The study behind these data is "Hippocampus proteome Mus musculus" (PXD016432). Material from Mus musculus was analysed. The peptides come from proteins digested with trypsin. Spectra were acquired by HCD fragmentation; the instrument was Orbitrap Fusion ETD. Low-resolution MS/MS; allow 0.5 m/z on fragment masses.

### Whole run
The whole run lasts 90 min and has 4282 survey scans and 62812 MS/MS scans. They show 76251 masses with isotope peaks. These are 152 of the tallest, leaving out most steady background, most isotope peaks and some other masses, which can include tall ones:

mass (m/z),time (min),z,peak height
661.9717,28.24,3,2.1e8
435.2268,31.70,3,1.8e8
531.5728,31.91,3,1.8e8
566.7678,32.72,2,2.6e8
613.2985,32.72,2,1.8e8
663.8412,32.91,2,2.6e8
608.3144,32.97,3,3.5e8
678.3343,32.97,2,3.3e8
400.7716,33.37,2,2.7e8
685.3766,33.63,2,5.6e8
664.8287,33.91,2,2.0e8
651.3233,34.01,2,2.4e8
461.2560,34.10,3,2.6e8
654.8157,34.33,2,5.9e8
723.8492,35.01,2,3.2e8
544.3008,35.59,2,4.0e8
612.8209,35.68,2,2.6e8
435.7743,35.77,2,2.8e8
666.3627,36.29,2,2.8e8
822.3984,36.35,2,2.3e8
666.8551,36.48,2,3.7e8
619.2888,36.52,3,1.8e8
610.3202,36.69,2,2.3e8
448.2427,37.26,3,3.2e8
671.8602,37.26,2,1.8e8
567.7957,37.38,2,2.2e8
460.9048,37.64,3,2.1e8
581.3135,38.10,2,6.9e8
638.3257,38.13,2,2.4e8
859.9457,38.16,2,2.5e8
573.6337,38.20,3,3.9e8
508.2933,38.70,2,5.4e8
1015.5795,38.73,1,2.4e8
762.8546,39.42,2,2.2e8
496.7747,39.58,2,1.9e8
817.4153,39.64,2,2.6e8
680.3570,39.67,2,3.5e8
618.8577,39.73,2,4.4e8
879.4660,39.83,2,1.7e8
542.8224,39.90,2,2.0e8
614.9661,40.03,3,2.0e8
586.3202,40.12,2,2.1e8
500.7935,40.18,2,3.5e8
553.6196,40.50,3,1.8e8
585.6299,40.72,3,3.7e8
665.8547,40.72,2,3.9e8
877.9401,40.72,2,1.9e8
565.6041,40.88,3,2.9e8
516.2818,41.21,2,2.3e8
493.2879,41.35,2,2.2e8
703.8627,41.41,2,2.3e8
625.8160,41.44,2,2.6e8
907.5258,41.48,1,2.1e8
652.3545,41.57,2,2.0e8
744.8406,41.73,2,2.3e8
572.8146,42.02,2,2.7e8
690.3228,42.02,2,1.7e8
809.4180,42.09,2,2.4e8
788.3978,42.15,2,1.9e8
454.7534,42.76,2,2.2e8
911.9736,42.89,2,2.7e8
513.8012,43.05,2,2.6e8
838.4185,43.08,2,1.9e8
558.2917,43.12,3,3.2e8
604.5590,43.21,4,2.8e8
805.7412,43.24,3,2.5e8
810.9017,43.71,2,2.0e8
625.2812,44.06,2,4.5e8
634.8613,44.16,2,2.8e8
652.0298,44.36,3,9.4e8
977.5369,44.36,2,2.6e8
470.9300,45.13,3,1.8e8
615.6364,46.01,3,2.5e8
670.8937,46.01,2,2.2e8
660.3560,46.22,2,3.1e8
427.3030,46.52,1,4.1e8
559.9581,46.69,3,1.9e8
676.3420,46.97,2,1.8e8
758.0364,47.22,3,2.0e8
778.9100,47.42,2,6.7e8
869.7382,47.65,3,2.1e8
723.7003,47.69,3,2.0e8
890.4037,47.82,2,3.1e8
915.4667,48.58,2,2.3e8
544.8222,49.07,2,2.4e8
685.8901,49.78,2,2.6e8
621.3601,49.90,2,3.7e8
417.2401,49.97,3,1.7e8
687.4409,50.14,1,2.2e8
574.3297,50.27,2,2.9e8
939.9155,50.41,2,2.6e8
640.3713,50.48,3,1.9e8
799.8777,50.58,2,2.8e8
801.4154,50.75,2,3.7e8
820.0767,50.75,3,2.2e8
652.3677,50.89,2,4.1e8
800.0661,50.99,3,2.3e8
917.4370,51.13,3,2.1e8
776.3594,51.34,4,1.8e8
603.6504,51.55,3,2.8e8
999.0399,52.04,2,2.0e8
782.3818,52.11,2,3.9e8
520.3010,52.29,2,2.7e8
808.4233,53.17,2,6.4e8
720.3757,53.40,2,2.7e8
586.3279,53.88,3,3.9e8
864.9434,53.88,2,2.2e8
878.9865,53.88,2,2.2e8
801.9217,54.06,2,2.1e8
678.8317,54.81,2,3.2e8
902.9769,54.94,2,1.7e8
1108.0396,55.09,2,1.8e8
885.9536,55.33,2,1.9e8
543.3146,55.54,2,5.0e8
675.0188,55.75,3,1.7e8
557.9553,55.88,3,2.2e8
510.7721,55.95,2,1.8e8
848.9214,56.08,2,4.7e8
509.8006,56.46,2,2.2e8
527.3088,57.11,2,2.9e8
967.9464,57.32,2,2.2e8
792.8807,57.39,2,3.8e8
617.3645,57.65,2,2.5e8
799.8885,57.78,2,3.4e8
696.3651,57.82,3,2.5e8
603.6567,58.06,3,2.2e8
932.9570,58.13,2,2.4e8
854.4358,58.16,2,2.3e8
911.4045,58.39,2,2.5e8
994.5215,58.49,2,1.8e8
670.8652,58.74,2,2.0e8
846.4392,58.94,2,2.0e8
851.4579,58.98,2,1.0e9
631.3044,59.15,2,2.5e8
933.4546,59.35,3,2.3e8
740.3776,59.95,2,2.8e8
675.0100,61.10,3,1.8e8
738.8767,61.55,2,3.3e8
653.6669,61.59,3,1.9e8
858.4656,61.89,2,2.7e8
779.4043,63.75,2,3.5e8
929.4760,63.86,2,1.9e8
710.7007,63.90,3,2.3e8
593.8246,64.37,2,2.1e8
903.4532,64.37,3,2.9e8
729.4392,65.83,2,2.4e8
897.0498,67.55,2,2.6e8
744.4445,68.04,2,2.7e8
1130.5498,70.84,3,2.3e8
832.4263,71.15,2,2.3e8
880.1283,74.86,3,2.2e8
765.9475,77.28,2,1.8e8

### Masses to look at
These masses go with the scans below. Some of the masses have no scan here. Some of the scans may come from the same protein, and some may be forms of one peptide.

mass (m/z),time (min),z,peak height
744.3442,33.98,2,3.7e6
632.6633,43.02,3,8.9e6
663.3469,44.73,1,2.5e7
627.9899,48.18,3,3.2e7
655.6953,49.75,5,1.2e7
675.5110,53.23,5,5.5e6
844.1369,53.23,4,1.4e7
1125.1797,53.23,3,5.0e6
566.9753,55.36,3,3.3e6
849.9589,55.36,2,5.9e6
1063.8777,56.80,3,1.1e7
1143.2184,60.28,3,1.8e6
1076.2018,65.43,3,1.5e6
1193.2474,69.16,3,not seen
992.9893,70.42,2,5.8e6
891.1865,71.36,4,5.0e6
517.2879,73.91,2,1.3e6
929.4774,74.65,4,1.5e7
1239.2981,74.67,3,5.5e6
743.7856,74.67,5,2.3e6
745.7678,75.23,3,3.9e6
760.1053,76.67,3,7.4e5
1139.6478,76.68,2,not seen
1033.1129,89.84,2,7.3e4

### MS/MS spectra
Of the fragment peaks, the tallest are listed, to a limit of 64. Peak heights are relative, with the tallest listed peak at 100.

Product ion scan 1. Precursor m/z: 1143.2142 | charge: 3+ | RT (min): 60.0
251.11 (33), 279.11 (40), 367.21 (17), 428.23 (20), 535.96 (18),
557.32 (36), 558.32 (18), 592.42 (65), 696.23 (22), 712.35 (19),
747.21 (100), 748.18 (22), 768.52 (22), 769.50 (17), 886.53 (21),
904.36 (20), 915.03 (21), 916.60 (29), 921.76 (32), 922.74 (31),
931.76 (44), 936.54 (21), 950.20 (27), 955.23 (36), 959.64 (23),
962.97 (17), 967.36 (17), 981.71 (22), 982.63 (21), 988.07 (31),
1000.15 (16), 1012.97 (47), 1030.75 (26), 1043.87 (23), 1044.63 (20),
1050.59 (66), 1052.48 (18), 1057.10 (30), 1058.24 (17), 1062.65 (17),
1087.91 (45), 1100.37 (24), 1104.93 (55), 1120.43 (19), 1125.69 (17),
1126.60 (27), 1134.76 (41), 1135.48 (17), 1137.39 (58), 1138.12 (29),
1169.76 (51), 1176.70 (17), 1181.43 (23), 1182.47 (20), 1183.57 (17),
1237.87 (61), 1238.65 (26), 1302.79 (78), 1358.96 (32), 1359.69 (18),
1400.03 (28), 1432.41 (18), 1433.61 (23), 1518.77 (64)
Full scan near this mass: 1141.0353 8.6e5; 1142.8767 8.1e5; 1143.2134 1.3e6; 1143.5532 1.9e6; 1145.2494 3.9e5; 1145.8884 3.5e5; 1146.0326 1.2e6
Explained peaks: 251.11 is a2, 279.11 is b2, 428.23 is y3, 535.96 is y9²⁺, 557.32 is y4, 558.32 is y4+i, 592.42 is y10²⁺, 747.21 is y13²⁺, 904.36 is b16²⁺, 931.76 is y17²⁺, 959.64 is b17-H2O²⁺, 988.07 is y18²⁺, 1012.97 is y27³⁺, 1050.59 is y28³⁺, 1052.48 is y19²⁺ or y9-H2O, 1087.91 is y20²⁺, 1104.93 is y29³⁺, 1137.39 is precursor-H2O³⁺, 1169.76 is y21²⁺, 1237.87 is y22²⁺, 1302.79 is y23²⁺, 1358.96 is y24²⁺, 1518.77 is y27²⁺
Peptide: DYLGDFIEHYAQ[Deamidated]LGPSQPPDLAQAQDEPRR
Confidence in the match: low, 60%
Also possible: DYLGDFIEHYAQLGPSQ[Deamidated]PPDLAQAQDEPRR, very low, 20%

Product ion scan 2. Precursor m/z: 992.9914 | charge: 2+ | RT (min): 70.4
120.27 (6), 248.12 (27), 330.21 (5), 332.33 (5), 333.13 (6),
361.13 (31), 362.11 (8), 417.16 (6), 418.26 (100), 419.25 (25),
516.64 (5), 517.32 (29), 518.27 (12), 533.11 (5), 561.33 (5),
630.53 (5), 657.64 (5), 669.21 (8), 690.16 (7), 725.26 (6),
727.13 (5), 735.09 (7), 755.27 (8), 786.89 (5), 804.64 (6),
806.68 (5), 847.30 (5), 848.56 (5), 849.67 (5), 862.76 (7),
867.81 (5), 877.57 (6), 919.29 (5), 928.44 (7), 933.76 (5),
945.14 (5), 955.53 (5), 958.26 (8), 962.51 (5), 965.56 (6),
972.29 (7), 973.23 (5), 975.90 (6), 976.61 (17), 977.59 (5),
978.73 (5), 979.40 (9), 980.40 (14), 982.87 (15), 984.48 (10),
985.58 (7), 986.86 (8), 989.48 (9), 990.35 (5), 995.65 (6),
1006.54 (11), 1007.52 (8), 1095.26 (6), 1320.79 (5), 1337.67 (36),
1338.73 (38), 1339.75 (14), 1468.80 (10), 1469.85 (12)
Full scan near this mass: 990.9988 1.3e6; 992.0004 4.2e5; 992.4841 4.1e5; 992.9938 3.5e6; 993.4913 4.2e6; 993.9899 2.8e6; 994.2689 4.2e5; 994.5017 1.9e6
Explained peaks: 248.12 is b2 or y2, 333.13 is a3, 361.13 is b3, 362.11 is b3+i, 418.26 is b4, 419.25 is b4+i, 517.32 is b5, 518.27 is b5+i, 669.21 is y13²⁺, 735.09 is y14²⁺, 848.56 is y8, 962.51 is b9-NH3, 979.40 is b9, 989.48 is y10-NH3, 990.35 is y10-NH3+i, 1006.54 is y10, 1007.52 is y10+i, 1337.67 is y13, 1468.80 is y14
Peptide: [Carbamyl]-GFLGVMPAYSAAEDALTTK
Confidence in the match: fairly high, 85%

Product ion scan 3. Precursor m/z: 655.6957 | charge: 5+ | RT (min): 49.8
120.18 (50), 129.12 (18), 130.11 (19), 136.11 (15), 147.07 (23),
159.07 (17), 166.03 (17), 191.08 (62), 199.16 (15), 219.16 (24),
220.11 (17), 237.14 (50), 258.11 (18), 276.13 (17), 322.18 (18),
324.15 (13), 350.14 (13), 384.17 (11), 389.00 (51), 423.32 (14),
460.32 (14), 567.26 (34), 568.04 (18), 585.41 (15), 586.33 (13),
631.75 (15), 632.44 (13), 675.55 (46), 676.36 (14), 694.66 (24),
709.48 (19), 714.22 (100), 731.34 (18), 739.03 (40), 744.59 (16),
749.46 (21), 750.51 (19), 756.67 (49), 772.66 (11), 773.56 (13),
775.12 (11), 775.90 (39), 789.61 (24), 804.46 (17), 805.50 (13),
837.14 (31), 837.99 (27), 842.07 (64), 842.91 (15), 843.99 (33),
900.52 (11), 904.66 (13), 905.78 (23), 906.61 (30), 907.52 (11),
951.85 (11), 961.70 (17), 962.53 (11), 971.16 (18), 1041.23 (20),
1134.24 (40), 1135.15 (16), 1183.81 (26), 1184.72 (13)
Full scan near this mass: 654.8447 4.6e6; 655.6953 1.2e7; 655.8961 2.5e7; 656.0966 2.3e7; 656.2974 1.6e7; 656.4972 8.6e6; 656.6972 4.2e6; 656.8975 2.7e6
Explained peaks: 120.18 is immonium F, 129.12 is y1-H2O, 130.11 is y1-NH3, 136.11 is immonium Y, 147.07 is y1, 159.07 is immonium W, 191.08 is a2, 219.16 is b2, 258.11 is y2-H2O, 276.13 is y2, 389.00 is y3, 460.32 is y4, 567.26 is y10²⁺, 675.55 is y12²⁺, 772.66 is y20³⁺, 804.46 is b6, 842.07 is y15²⁺, 906.61 is y16²⁺ or y8, 971.16 is y17²⁺
Peptide: AFVHWYVGEGM[Carbamidomethyl]EEGEFSEAREDMAALEK
Confidence in the match: low, 45%
Also possible: AFVHWYVGE[Carbamidomethyl]GMEEGEFSEAREDMAALEK, very low, 10%; AFVH[Carbamidomethyl]WYVGEGMEEGEFSEAREDMAALEK, very low, 5%

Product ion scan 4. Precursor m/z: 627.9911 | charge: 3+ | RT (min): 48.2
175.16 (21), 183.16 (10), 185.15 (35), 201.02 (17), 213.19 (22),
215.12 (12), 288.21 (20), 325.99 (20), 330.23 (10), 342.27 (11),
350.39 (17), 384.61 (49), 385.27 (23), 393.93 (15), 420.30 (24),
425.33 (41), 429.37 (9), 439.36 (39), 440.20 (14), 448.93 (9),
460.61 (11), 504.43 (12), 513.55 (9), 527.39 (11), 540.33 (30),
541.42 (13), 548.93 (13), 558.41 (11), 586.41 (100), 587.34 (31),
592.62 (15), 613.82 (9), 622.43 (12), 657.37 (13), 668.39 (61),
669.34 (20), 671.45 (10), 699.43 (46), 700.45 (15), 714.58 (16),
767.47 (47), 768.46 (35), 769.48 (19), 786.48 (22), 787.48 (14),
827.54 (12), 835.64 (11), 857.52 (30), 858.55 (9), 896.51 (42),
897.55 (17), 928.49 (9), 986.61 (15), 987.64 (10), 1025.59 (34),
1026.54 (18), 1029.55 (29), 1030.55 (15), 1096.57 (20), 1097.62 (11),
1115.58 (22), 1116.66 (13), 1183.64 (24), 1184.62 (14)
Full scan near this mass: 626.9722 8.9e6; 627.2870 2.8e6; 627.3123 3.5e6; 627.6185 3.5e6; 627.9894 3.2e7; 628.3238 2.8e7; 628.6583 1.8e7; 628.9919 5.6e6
Explained peaks: 175.16 is y1, 213.19 is y3²⁺, 288.21 is y2, 350.39 is b6²⁺, 393.93 is b7²⁺, 420.30 is b8-H2O²⁺, 425.33 is y3, 429.37 is b8²⁺, 439.36 is b4, 440.20 is b4+i, 448.93 is y7²⁺, 504.43 is y8-H2O²⁺, 513.55 is y8²⁺, 540.33 is y4, 541.42 is y4+i, 548.93 is y9²⁺, 558.41 is b10²⁺, 586.41 is b5, 587.34 is b5+i, 592.62 is y10²⁺, 668.39 is y5, 669.34 is y5+i, 671.45 is a6, 699.43 is b6, 700.45 is b6+i, 767.47 is y6, 786.48 is b7, 787.48 is b7+i, 857.52 is b8, 858.55 is b8+i, 896.51 is y7, 897.55 is y7+i, 986.61 is b9, 987.64 is b9+i, 1025.59 is y8, 1026.54 is y8+i, 1096.57 is y9, 1115.58 is b10, 1116.66 is b10+i, 1183.64 is y10, 1184.62 is y10+i
Peptide: [Carbamyl]-RAPAFLSAEEVQDHLR
Confidence in the match: medium, 80%

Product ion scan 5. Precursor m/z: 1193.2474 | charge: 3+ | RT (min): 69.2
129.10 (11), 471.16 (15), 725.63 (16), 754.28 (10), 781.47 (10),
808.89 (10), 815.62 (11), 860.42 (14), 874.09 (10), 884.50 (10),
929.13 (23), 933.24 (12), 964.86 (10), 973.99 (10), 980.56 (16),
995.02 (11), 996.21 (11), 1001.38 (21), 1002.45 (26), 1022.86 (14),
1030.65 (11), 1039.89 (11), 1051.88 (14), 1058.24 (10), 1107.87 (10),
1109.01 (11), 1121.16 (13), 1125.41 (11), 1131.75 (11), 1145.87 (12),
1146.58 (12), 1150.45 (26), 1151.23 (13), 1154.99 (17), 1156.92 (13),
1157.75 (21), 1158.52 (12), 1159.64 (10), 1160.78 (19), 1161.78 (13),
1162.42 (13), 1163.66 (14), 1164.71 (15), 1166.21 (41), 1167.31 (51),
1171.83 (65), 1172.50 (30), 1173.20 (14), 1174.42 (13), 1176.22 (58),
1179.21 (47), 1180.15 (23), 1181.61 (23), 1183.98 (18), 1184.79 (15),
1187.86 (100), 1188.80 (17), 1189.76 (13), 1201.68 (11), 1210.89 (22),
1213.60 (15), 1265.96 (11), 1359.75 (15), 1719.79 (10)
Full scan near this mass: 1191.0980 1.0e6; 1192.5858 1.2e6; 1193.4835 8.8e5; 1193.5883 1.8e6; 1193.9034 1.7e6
Explained peaks: -
Peptide: none found

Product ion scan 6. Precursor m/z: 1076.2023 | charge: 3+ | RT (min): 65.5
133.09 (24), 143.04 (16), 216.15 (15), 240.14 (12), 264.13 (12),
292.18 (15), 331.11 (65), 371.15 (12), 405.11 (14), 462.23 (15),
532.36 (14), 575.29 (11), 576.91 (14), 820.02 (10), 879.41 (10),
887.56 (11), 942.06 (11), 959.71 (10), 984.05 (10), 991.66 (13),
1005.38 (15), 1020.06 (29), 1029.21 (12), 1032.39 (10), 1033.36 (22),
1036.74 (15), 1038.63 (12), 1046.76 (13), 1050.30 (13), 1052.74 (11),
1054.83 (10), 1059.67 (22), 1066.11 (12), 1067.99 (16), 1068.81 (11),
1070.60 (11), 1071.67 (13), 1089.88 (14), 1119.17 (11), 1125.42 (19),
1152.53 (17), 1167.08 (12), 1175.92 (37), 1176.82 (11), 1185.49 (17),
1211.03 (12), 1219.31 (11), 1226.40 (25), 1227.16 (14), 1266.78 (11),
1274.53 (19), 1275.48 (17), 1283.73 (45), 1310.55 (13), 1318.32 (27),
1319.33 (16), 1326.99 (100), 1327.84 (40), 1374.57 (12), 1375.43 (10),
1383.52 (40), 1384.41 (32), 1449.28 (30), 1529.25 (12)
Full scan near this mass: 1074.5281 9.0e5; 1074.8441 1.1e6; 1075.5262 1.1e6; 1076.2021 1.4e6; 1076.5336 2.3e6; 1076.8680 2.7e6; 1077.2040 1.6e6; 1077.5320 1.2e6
Explained peaks: 143.04 is a2, 331.11 is b3, 462.23 is b4, 575.29 is b5, 576.91 is y9²⁺, 887.56 is y7, 1029.21 is b19-H2O²⁺, 1032.39 is b10-NH3, 1033.36 is y17²⁺, 1052.74 is y27³⁺, 1070.60 is precursor-H2O³⁺, 1089.88 is y18²⁺, 1125.42 is y19²⁺, 1152.53 is y9, 1175.92 is y20²⁺, 1226.40 is y21²⁺, 1326.99 is y23²⁺, 1383.52 is y24²⁺
Peptide: AVC[Carbamidomethyl]MLSNTTAIAEAWARLDHKFDLMYAK
Confidence in the match: fairly high, 90%

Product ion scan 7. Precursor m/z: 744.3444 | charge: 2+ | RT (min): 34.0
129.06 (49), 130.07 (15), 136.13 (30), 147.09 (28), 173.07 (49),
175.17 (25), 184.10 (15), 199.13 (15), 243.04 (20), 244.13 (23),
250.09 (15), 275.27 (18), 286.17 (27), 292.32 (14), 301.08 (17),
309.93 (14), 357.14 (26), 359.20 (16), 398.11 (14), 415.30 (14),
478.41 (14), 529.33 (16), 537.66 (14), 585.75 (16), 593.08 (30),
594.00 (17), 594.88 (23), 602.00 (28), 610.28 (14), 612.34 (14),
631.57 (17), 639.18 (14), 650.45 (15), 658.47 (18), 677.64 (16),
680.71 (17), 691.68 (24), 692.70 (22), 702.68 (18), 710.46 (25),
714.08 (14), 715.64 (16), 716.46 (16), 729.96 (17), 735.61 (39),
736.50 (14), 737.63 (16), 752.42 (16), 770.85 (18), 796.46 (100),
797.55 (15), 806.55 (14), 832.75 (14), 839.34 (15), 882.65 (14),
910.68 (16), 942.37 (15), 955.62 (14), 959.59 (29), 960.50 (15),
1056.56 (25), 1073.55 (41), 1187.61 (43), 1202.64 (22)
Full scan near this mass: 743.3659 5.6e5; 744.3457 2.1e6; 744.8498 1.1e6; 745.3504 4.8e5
Explained peaks: 129.06 is y1-H2O, 136.13 is immonium Y, 147.09 is y1, 173.07 is b1, 275.27 is y2, 286.17 is b2, 415.30 is b3, 529.33 is b4, 602.00 is y9²⁺, 658.47 is y10²⁺, 735.61 is precursor-H2O²⁺, 796.46 is y6, 797.55 is y6+i, 959.59 is y7, 960.50 is y7+i, 1056.56 is y8-NH3, 1073.55 is y8, 1202.64 is y9
Peptide: [Carbamyl]-EIENYPTC[Carbamidomethyl]YKK
Confidence in the match: fairly high, 90%

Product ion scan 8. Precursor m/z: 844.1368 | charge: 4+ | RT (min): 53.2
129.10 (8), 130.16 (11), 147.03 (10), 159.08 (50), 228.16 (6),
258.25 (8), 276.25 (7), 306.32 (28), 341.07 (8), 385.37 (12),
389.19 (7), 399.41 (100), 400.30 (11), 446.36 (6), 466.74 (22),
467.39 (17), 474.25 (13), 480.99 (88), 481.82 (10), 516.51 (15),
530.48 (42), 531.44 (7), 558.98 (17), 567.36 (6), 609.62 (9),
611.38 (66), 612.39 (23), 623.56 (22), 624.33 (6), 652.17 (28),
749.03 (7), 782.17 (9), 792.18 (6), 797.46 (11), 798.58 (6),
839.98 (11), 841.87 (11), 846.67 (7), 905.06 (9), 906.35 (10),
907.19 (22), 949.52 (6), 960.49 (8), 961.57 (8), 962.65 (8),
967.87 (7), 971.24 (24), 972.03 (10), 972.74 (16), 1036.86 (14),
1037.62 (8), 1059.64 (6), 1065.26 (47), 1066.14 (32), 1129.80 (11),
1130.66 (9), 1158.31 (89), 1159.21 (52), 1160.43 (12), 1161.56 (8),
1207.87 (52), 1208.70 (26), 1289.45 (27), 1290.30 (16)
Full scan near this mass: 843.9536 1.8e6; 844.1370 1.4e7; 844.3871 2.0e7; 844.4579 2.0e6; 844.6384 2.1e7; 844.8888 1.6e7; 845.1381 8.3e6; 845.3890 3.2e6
Explained peaks: 130.16 is y1-NH3, 147.03 is y1, 159.08 is immonium W, 228.16 is b2, 276.25 is y2, 306.32 is b5²⁺, 399.41 is b6²⁺, 446.36 is a4, 474.25 is b4, 480.99 is b7²⁺, 530.48 is b8²⁺, 567.36 is y10²⁺, 611.38 is b5, 612.39 is b5+i, 623.56 is b10²⁺, 652.17 is b11²⁺, 749.03 is y13²⁺, 782.17 is b13²⁺, 797.46 is b6, 798.58 is b6+i, 839.98 is precursor-H2O⁴⁺, 841.87 is y15²⁺, 846.67 is b14²⁺, 905.06 is b23³⁺, 906.35 is y8, 960.49 is b7, 971.24 is y17²⁺, 1036.86 is y18²⁺, 1059.64 is b8, 1065.26 is y19²⁺, 1129.80 is y20²⁺, 1158.31 is y21²⁺, 1207.87 is y22²⁺, 1289.45 is y23²⁺
Peptide: RAFVHWYVGEGMEEGEFSEAREDMAALEK
Confidence in the match: high, 99%

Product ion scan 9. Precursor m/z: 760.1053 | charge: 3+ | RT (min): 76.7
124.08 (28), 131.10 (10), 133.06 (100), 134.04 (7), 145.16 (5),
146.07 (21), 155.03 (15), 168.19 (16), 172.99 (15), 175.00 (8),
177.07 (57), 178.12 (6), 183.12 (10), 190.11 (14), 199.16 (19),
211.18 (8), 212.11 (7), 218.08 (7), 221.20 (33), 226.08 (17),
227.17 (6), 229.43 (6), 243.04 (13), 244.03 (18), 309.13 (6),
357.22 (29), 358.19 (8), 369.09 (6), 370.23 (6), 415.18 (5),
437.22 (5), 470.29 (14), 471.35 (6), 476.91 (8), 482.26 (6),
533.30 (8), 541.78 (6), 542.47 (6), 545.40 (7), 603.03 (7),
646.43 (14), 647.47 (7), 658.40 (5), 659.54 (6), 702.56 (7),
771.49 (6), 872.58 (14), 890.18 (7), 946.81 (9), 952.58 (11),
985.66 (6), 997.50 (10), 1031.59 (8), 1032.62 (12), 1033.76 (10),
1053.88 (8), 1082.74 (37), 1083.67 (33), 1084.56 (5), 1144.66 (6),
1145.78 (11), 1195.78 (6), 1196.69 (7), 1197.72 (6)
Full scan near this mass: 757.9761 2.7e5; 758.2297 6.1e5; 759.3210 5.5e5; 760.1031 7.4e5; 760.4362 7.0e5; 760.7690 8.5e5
Explained peaks: 145.16 is a1, 172.99 is b1, 415.18 is y4-NH3, 476.91 is b8²⁺, 482.26 is b4-H2O, 533.30 is y5, 646.43 is y6, 872.58 is y8, 890.18 is y16²⁺, 946.81 is y17²⁺, 952.58 is b8, 985.66 is y9, 997.50 is y18²⁺, 1053.88 is y19²⁺, 1082.74 is y10, 1195.78 is y11, 1196.69 is b10, 1197.72 is b10+i
Peptide: [Carbamyl]-ELTLMALHMIPLILLTTSPK
Confidence in the match: fairly high, 85%

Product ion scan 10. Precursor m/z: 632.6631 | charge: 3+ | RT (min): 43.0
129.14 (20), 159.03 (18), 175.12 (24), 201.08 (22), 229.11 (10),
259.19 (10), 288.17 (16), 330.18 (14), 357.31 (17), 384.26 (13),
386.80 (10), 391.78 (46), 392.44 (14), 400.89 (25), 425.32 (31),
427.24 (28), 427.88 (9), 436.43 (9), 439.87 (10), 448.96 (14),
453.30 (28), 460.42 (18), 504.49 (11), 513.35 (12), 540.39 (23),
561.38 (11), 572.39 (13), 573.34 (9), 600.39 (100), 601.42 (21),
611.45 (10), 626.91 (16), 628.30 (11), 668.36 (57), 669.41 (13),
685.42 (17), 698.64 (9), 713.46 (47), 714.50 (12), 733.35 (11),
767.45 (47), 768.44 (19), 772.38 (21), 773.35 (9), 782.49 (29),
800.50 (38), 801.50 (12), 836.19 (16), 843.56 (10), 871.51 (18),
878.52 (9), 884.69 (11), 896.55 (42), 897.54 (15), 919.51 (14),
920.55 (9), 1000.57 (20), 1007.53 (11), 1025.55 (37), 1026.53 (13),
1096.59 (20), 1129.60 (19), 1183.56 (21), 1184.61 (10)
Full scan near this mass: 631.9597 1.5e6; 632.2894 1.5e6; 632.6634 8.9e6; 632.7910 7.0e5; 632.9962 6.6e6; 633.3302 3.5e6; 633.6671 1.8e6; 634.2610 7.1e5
Explained peaks: 175.12 is y1, 288.17 is y2, 357.31 is b6²⁺, 384.26 is y6²⁺, 400.89 is b7²⁺, 425.32 is y3, 436.43 is b8²⁺, 448.96 is y7²⁺, 453.30 is b4, 513.35 is y8²⁺, 540.39 is y4, 572.39 is a5, 600.39 is b5, 601.42 is b5+i, 626.91 is precursor-H2O³⁺, 668.36 is y5, 669.41 is y5+i, 685.42 is a6, 713.46 is b6, 714.50 is b6+i, 767.45 is y6, 768.44 is y6+i, 782.49 is b7-H2O, 800.50 is b7, 801.50 is b7+i, 871.51 is b8, 878.52 is y7-H2O, 896.55 is y7, 897.54 is y7+i, 1000.57 is b9, 1007.53 is y8-H2O, 1025.55 is y8, 1026.53 is y8+i, 1096.59 is y9, 1129.60 is b10, 1183.56 is y10, 1184.61 is y10+i
Peptide: [Carbamidomethyl]-RAPAFLSAEEVQDHLR
Confidence in the match: low, 55%

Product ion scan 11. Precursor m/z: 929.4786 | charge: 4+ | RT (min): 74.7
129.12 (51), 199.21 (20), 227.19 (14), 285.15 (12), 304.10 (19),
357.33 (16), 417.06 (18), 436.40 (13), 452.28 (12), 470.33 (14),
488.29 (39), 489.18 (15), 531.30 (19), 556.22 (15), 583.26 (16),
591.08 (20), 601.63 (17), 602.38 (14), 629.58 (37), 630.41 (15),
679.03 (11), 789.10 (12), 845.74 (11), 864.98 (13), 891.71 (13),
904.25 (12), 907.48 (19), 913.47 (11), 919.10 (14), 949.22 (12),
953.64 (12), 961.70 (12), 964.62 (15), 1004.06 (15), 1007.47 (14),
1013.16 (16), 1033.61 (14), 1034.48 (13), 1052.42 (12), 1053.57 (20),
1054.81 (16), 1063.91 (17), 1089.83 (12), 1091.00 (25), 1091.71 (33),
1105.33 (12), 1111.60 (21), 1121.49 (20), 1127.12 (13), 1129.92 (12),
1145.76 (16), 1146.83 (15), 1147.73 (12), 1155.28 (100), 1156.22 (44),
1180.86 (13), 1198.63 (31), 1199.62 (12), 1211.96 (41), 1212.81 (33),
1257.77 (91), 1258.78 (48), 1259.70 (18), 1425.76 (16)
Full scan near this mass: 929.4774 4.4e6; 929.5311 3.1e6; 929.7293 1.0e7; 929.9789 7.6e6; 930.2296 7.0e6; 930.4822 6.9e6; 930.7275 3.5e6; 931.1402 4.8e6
Explained peaks: 129.12 is y1-H2O, 199.21 is a2, 227.19 is b2, 452.28 is b4, 531.30 is b5-H2O, 591.08 is b11²⁺, 907.48 is b9, 913.47 is y14²⁺, 949.22 is y15²⁺, 1013.16 is y16²⁺, 1033.61 is y8, 1091.00 is y18²⁺, 1155.28 is y20²⁺, 1211.96 is y21²⁺
Peptide: LLKPPGSDVLC[Carbamidomethyl]ILGAGVQAYSHYEIFTEQFSFK
Confidence in the match: fairly high, 90%

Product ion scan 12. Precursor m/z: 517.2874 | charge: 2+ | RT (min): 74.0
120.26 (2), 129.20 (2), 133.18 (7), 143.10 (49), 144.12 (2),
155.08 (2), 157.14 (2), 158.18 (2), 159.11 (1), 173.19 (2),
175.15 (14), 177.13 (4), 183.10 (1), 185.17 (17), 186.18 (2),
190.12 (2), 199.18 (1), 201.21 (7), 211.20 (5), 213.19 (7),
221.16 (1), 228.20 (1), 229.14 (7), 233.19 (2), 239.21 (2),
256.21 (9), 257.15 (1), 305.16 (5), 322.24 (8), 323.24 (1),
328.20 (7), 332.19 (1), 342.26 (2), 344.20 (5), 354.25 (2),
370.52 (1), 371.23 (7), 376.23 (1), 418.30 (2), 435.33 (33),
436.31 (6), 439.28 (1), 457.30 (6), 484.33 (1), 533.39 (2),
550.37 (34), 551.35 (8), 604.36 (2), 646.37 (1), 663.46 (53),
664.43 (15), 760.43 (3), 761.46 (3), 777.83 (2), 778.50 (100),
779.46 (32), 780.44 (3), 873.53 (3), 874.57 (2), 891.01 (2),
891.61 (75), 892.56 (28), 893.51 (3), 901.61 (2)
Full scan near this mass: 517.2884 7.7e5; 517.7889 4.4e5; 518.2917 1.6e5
Explained peaks: 143.10 is b1, 157.14 is y1-H2O, 175.15 is y1, 239.21 is b2-NH3, 256.21 is b2, 305.16 is y2-NH3, 322.24 is y2, 354.25 is b3-NH3, 371.23 is b3, 435.33 is y3, 436.31 is y3+i, 533.39 is y4-NH3, 550.37 is y4, 551.35 is y4+i, 663.46 is y5, 664.43 is y5+i, 760.43 is y6-H2O, 761.46 is y6-NH3, 778.50 is y6, 779.46 is y6+i, 873.53 is y7-H2O, 891.61 is y7, 892.56 is y7+i
Peptide: [Carbamyl]-VLDLDLFR
Confidence in the match: fairly high, 85%

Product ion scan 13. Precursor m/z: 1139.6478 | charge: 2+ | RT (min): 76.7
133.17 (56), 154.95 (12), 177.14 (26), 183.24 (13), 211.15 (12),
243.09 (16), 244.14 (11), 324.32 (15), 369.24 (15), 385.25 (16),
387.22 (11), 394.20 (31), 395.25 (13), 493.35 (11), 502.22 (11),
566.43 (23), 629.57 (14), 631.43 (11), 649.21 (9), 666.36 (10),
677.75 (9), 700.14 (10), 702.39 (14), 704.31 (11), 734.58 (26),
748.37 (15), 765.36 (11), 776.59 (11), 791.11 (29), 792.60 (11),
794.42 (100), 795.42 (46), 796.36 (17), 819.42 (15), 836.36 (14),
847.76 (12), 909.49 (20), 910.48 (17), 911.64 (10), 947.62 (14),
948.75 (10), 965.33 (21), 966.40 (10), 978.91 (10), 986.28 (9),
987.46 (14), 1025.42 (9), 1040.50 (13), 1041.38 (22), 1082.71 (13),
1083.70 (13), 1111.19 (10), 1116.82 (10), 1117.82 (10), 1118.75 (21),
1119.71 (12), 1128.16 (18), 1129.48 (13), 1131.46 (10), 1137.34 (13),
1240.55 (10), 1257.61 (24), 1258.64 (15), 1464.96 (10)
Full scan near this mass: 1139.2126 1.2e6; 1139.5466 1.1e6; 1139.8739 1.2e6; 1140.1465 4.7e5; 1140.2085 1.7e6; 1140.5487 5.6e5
Explained peaks: -
Peptide: unidentified

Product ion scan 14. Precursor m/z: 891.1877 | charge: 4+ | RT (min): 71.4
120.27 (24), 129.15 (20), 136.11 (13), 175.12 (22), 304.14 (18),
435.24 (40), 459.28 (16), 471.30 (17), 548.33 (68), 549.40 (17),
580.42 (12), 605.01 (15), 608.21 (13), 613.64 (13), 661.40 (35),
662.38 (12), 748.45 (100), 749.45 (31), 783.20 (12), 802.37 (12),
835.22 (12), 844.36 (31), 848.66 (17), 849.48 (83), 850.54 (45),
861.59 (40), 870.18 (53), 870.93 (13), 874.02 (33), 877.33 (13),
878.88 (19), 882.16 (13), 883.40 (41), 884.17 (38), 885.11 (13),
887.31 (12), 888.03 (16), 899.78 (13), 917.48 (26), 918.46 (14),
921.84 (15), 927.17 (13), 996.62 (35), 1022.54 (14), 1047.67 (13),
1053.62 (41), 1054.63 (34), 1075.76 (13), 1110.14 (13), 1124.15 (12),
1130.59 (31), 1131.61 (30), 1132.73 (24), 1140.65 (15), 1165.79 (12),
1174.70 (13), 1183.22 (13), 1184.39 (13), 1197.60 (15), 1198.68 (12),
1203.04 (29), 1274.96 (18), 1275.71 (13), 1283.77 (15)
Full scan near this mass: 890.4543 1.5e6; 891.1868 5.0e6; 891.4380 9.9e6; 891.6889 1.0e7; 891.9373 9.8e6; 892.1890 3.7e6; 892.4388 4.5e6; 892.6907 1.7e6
Explained peaks: 175.12 is y1, 304.14 is y2, 435.24 is y3, 459.28 is b8²⁺, 471.30 is b4, 548.33 is y4, 549.40 is y4+i, 661.40 is y5, 662.38 is y5+i, 748.45 is y6, 749.45 is y6+i, 783.20 is y22³⁺ or b22-H2O³⁺, 802.37 is y23³⁺ or b23-H2O³⁺, 849.48 is y7, 850.54 is y7+i, 861.59 is b15²⁺, 917.48 is b8, 918.46 is b8+i, 996.62 is y8, 1053.62 is y9, 1054.63 is y9+i, 1075.76 is b19²⁺, 1140.65 is y10, 1183.22 is b22²⁺, 1197.60 is y11, 1198.68 is y11+i, 1283.77 is b25²⁺
Peptide: [Carbamyl]-KLADQC[Carbamidomethyl]TGLQGFLVFHSFGGGTGSGFTSLLMER
Confidence in the match: low, 40%

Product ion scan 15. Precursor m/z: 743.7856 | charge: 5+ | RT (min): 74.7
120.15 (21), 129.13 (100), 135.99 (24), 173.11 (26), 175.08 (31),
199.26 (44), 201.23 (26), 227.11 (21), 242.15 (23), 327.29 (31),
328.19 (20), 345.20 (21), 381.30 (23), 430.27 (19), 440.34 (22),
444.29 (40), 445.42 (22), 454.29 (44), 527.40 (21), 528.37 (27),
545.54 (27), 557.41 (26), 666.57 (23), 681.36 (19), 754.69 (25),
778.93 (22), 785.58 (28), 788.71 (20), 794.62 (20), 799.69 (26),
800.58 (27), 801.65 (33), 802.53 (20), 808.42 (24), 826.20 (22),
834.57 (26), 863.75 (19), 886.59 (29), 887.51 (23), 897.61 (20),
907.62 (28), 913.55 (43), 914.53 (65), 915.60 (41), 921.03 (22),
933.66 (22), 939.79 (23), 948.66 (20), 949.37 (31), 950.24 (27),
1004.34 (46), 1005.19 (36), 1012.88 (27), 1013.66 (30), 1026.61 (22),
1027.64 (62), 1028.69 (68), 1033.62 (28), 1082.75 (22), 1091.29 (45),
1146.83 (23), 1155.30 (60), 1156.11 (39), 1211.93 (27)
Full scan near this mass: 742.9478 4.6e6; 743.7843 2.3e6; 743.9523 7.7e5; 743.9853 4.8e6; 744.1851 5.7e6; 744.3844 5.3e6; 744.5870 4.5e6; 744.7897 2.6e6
Same neutral mass as scan 11, in a different charge state and at about the same time. Recurring here: that scan's b9, y8, y14²⁺, y15²⁺, y18²⁺ and y20²⁺.
Explained peaks: 120.15 is immonium F, 129.13 is y1-H2O, 135.99 is immonium Y, 199.26 is a2, 227.11 is b2 or b4²⁺, 327.29 is a3, 381.30 is y3, 454.29 is b9²⁺, 528.37 is y4, 785.58 is y6, 788.71 is y12²⁺, 886.59 is y7, 907.62 is b9, 913.55 is y14²⁺, 949.37 is y15²⁺, 1033.62 is y8, 1091.29 is y18²⁺, 1146.83 is y9, 1155.30 is y20²⁺, 1211.93 is y21²⁺ or b23-H2O²⁺
Peptide: LLKPPGSDVLC[Carbamidomethyl]ILGAGVQAYSHYEIFTEQFSFK
Confidence in the match: high, 99%

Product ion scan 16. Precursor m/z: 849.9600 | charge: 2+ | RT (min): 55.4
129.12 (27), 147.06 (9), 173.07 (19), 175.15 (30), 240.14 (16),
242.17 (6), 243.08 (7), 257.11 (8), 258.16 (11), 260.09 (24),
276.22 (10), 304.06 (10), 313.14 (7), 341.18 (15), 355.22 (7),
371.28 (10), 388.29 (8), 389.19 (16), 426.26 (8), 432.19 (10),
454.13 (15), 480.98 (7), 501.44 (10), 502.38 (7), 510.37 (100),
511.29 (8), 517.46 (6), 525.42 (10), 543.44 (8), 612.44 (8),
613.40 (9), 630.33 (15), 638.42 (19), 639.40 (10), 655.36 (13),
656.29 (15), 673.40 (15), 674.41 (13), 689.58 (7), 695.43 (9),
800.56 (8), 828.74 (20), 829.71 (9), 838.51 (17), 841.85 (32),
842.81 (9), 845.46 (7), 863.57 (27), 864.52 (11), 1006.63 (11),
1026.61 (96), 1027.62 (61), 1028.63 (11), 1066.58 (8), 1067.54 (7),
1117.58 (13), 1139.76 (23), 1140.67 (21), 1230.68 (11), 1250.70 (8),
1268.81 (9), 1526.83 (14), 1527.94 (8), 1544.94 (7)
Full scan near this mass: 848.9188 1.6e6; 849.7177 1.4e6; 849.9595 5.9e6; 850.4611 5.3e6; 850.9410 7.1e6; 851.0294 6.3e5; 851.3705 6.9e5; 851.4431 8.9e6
Explained peaks: 129.12 is y1-H2O, 147.06 is y1, 173.07 is b1, 258.16 is y2-H2O, 276.22 is y2, 304.06 is b2, 371.28 is y3-H2O, 389.19 is y3, 432.19 is b3, 543.44 is b4-NH3, 612.44 is y5-H2O, 613.40 is y5-NH3, 630.33 is y5, 655.36 is b5-H2O, 656.29 is b5-NH3, 673.40 is b5, 689.58 is y12-H2O²⁺, 800.56 is y7, 841.85 is precursor-NH3²⁺, 1026.61 is y9, 1027.62 is y9+i, 1139.76 is y10, 1250.70 is y11-NH3, 1526.83 is y13, 1527.94 is y13+i
Peptide: [Carbamyl]-EMQKLPEAVQLIEK
Confidence in the match: fairly high, 90%

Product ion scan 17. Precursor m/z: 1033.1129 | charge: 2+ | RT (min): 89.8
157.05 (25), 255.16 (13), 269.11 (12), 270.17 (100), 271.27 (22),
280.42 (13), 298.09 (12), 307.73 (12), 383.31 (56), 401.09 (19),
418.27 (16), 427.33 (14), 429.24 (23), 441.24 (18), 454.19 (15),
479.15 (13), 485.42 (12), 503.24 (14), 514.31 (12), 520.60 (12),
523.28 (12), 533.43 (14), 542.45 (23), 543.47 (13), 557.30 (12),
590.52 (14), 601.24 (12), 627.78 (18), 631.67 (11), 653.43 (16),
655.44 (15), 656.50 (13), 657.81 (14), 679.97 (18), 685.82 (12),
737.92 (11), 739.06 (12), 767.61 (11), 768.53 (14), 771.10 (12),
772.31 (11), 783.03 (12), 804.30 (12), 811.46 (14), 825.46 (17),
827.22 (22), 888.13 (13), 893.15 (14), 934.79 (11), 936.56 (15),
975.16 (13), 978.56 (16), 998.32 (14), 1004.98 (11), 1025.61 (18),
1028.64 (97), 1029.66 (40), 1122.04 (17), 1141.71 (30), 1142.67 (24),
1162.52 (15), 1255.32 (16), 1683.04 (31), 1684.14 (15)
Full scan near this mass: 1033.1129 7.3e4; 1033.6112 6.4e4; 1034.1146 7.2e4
Explained peaks: 157.05 is b1, 270.17 is b2, 383.31 is b3, 418.27 is y4, 514.31 is y5-NH3, 811.46 is b7, 1028.64 is y9, 1029.66 is y9+i, 1141.71 is y10, 1142.67 is y10+i, 1683.04 is y15, 1684.14 is y15+i
Peptide: [Carbamyl]-IILPSLMLLPLTWLSSPK
Confidence in the match: low, 40%

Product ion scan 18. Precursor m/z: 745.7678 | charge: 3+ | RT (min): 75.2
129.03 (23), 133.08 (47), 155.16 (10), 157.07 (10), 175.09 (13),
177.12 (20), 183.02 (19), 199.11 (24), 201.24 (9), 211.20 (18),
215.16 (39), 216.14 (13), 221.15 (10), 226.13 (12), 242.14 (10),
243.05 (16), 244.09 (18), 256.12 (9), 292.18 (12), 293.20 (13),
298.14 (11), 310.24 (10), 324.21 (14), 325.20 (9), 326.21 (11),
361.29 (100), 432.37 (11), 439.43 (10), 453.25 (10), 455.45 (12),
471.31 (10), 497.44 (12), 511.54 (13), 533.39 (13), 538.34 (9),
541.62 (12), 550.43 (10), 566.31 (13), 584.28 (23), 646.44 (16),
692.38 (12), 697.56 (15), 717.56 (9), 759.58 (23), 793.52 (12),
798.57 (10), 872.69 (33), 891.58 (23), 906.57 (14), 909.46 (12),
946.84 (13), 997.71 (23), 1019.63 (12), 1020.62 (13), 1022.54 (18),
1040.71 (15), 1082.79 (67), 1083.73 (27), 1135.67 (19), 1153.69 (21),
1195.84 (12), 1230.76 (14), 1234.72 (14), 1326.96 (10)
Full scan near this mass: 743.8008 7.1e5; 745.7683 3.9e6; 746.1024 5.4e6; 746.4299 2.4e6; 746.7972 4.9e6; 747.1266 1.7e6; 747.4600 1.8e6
Compared with scan 9, this peptide measures about 43.01 Da lighter. Shared peaks include scan 9's y5, y6, y8, y10, y11 and y17²⁺. Shifted by that mass, divided by the ion's charge: scan 9's b8 to 909.46, b8²⁺ to 455.45, b10 to 1153.69.
Explained peaks: 215.16 is a2, 326.21 is b3-H2O, 432.37 is y4, 439.43 is b4-H2O, 455.45 is b8²⁺, 533.39 is y5, 550.43 is y15³⁺, 646.44 is y6, 759.58 is y7, 872.69 is y8, 891.58 is b8-H2O, 909.46 is b8, 946.84 is y17²⁺, 1022.54 is b9-H2O, 1040.71 is b9, 1082.79 is y10, 1083.73 is y10+i, 1135.67 is b10-H2O, 1153.69 is b10, 1195.84 is y11, 1326.96 is y12
Peptide: ELTLMALHMIPLILLTTSPK
Confidence in the match: high, 99%

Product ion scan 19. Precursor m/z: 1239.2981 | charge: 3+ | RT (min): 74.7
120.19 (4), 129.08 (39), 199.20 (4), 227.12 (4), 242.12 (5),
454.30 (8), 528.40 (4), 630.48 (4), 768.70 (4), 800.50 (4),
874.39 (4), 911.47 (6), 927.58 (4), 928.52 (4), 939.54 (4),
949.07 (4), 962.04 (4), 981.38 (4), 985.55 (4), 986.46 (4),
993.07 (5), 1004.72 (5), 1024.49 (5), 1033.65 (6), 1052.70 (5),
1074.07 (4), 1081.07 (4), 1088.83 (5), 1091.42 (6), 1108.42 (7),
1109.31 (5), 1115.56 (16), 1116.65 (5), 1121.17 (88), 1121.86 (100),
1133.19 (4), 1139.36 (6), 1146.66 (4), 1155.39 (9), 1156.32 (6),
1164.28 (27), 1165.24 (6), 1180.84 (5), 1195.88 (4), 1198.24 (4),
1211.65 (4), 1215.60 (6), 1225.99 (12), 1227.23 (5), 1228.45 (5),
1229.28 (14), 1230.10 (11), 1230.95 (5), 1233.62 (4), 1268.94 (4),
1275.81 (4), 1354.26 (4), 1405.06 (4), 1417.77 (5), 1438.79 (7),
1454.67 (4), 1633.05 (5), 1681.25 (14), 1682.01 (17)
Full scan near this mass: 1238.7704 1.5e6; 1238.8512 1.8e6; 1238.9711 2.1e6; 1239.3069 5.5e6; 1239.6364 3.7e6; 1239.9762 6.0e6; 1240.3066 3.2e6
Against scan 15, this peptide measures about 0.98 Da heavier. The peaks in common include scan 15's y4, y8, y9, y15²⁺ and y20²⁺.
Explained peaks: 120.19 is immonium F, 129.08 is y1-H2O, 199.20 is a2, 528.40 is y4, 949.07 is y15²⁺, 1033.65 is y8, 1115.56 is y30-H2O³⁺, 1121.17 is y30³⁺, 1146.66 is y9, 1155.39 is y20²⁺, 1164.28 is y31³⁺, 1180.84 is b11, 1233.62 is precursor-H2O³⁺, 1268.94 is y22²⁺, 1438.79 is y11, 1633.05 is y29²⁺, 1681.25 is y30²⁺
Peptide: LLKPPGSDVLC[Carbamidomethyl]ILGAGVQ[Deamidated]AYSHYEIFTEQFSFK
Confidence in the match: medium, 80%

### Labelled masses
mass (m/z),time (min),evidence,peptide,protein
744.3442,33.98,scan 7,[Carbamyl]-EIENYPTC[Carbamidomethyl]YKK,Napg
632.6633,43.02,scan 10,[Carbamidomethyl]-RAPAFLSAEEVQDHLR (uncertain),"Crym, if the peptide is right"
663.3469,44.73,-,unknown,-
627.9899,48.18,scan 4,[Carbamyl]-RAPAFLSAEEVQDHLR (uncertain),"Crym, if the peptide is right"
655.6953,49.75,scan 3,AFVHWYVGEGM[Carbamidomethyl]EEGEFSEAREDMAALEK (only a guess),"Tuba1a (or a close relative), if the peptide is right"
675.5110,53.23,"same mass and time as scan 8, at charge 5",RAFVHWYVGEGMEEGEFSEAREDMAALEK,Tuba1a (or a close relative)
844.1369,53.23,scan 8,RAFVHWYVGEGMEEGEFSEAREDMAALEK,Tuba1a (or a close relative)
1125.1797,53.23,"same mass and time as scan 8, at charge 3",RAFVHWYVGEGMEEGEFSEAREDMAALEK,Tuba1a (or a close relative)
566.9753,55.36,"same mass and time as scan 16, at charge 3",[Carbamyl]-EMQKLPEAVQLIEK,Napg
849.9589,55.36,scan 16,[Carbamyl]-EMQKLPEAVQLIEK,Napg
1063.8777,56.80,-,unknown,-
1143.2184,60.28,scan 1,DYLGDFIEHYAQ[Deamidated]LGPSQPPDLAQAQDEPRR (site uncertain),Pura
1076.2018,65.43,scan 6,AVC[Carbamidomethyl]MLSNTTAIAEAWARLDHKFDLMYAK,Tuba1a (or a close relative)
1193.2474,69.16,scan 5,unknown,-
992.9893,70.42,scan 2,[Carbamyl]-GFLGVMPAYSAAEDALTTK,Crym
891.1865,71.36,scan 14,[Carbamyl]-KLADQC[Carbamidomethyl]TGLQGFLVFHSFGGGTGSGFTSLLMER (only a guess),"Tuba1a (or a close relative), if the peptide is right"
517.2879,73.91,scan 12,[Carbamyl]-VLDLDLFR,Sars1
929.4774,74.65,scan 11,LLKPPGSDVLC[Carbamidomethyl]ILGAGVQAYSHYEIFTEQFSFK,Crym
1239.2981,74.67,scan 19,LLKPPGSDVLC[Carbamidomethyl]ILGAGVQ[Deamidated]AYSHYEIFTEQFSFK (uncertain),"Crym, if the peptide is right"
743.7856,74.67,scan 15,LLKPPGSDVLC[Carbamidomethyl]ILGAGVQAYSHYEIFTEQFSFK,Crym
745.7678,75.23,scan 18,ELTLMALHMIPLILLTTSPK,Mtnd4
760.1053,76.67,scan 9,[Carbamyl]-ELTLMALHMIPLILLTTSPK,Mtnd4
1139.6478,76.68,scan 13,unknown,-
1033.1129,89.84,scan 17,[Carbamyl]-IILPSLMLLPLTWLSSPK (only a guess),"Mtnd4, if the peptide is right"

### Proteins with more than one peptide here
- Scans 2, 11 and 15: 2 peptides of Ketimine reductase mu-crystallin (Crym, O54983). These scans cover residues 57-75 and 129-161 of its 313 residues. Scans 4, 10 and 19 may belong here too.
- Scans 6 and 8: 2 peptides of Tubulin alpha-1A chain (Tuba1a, P68369). These scans cover residues 374-430 of its 451 residues. Each could also come from a close relative. Scans 3 and 14 may belong here too.
- Scans 7 and 16: 2 peptides of Gamma-soluble NSF attachment protein (Napg, Q9CWZ7). These scans cover residues 87-100 and 186-196 of its 312 residues.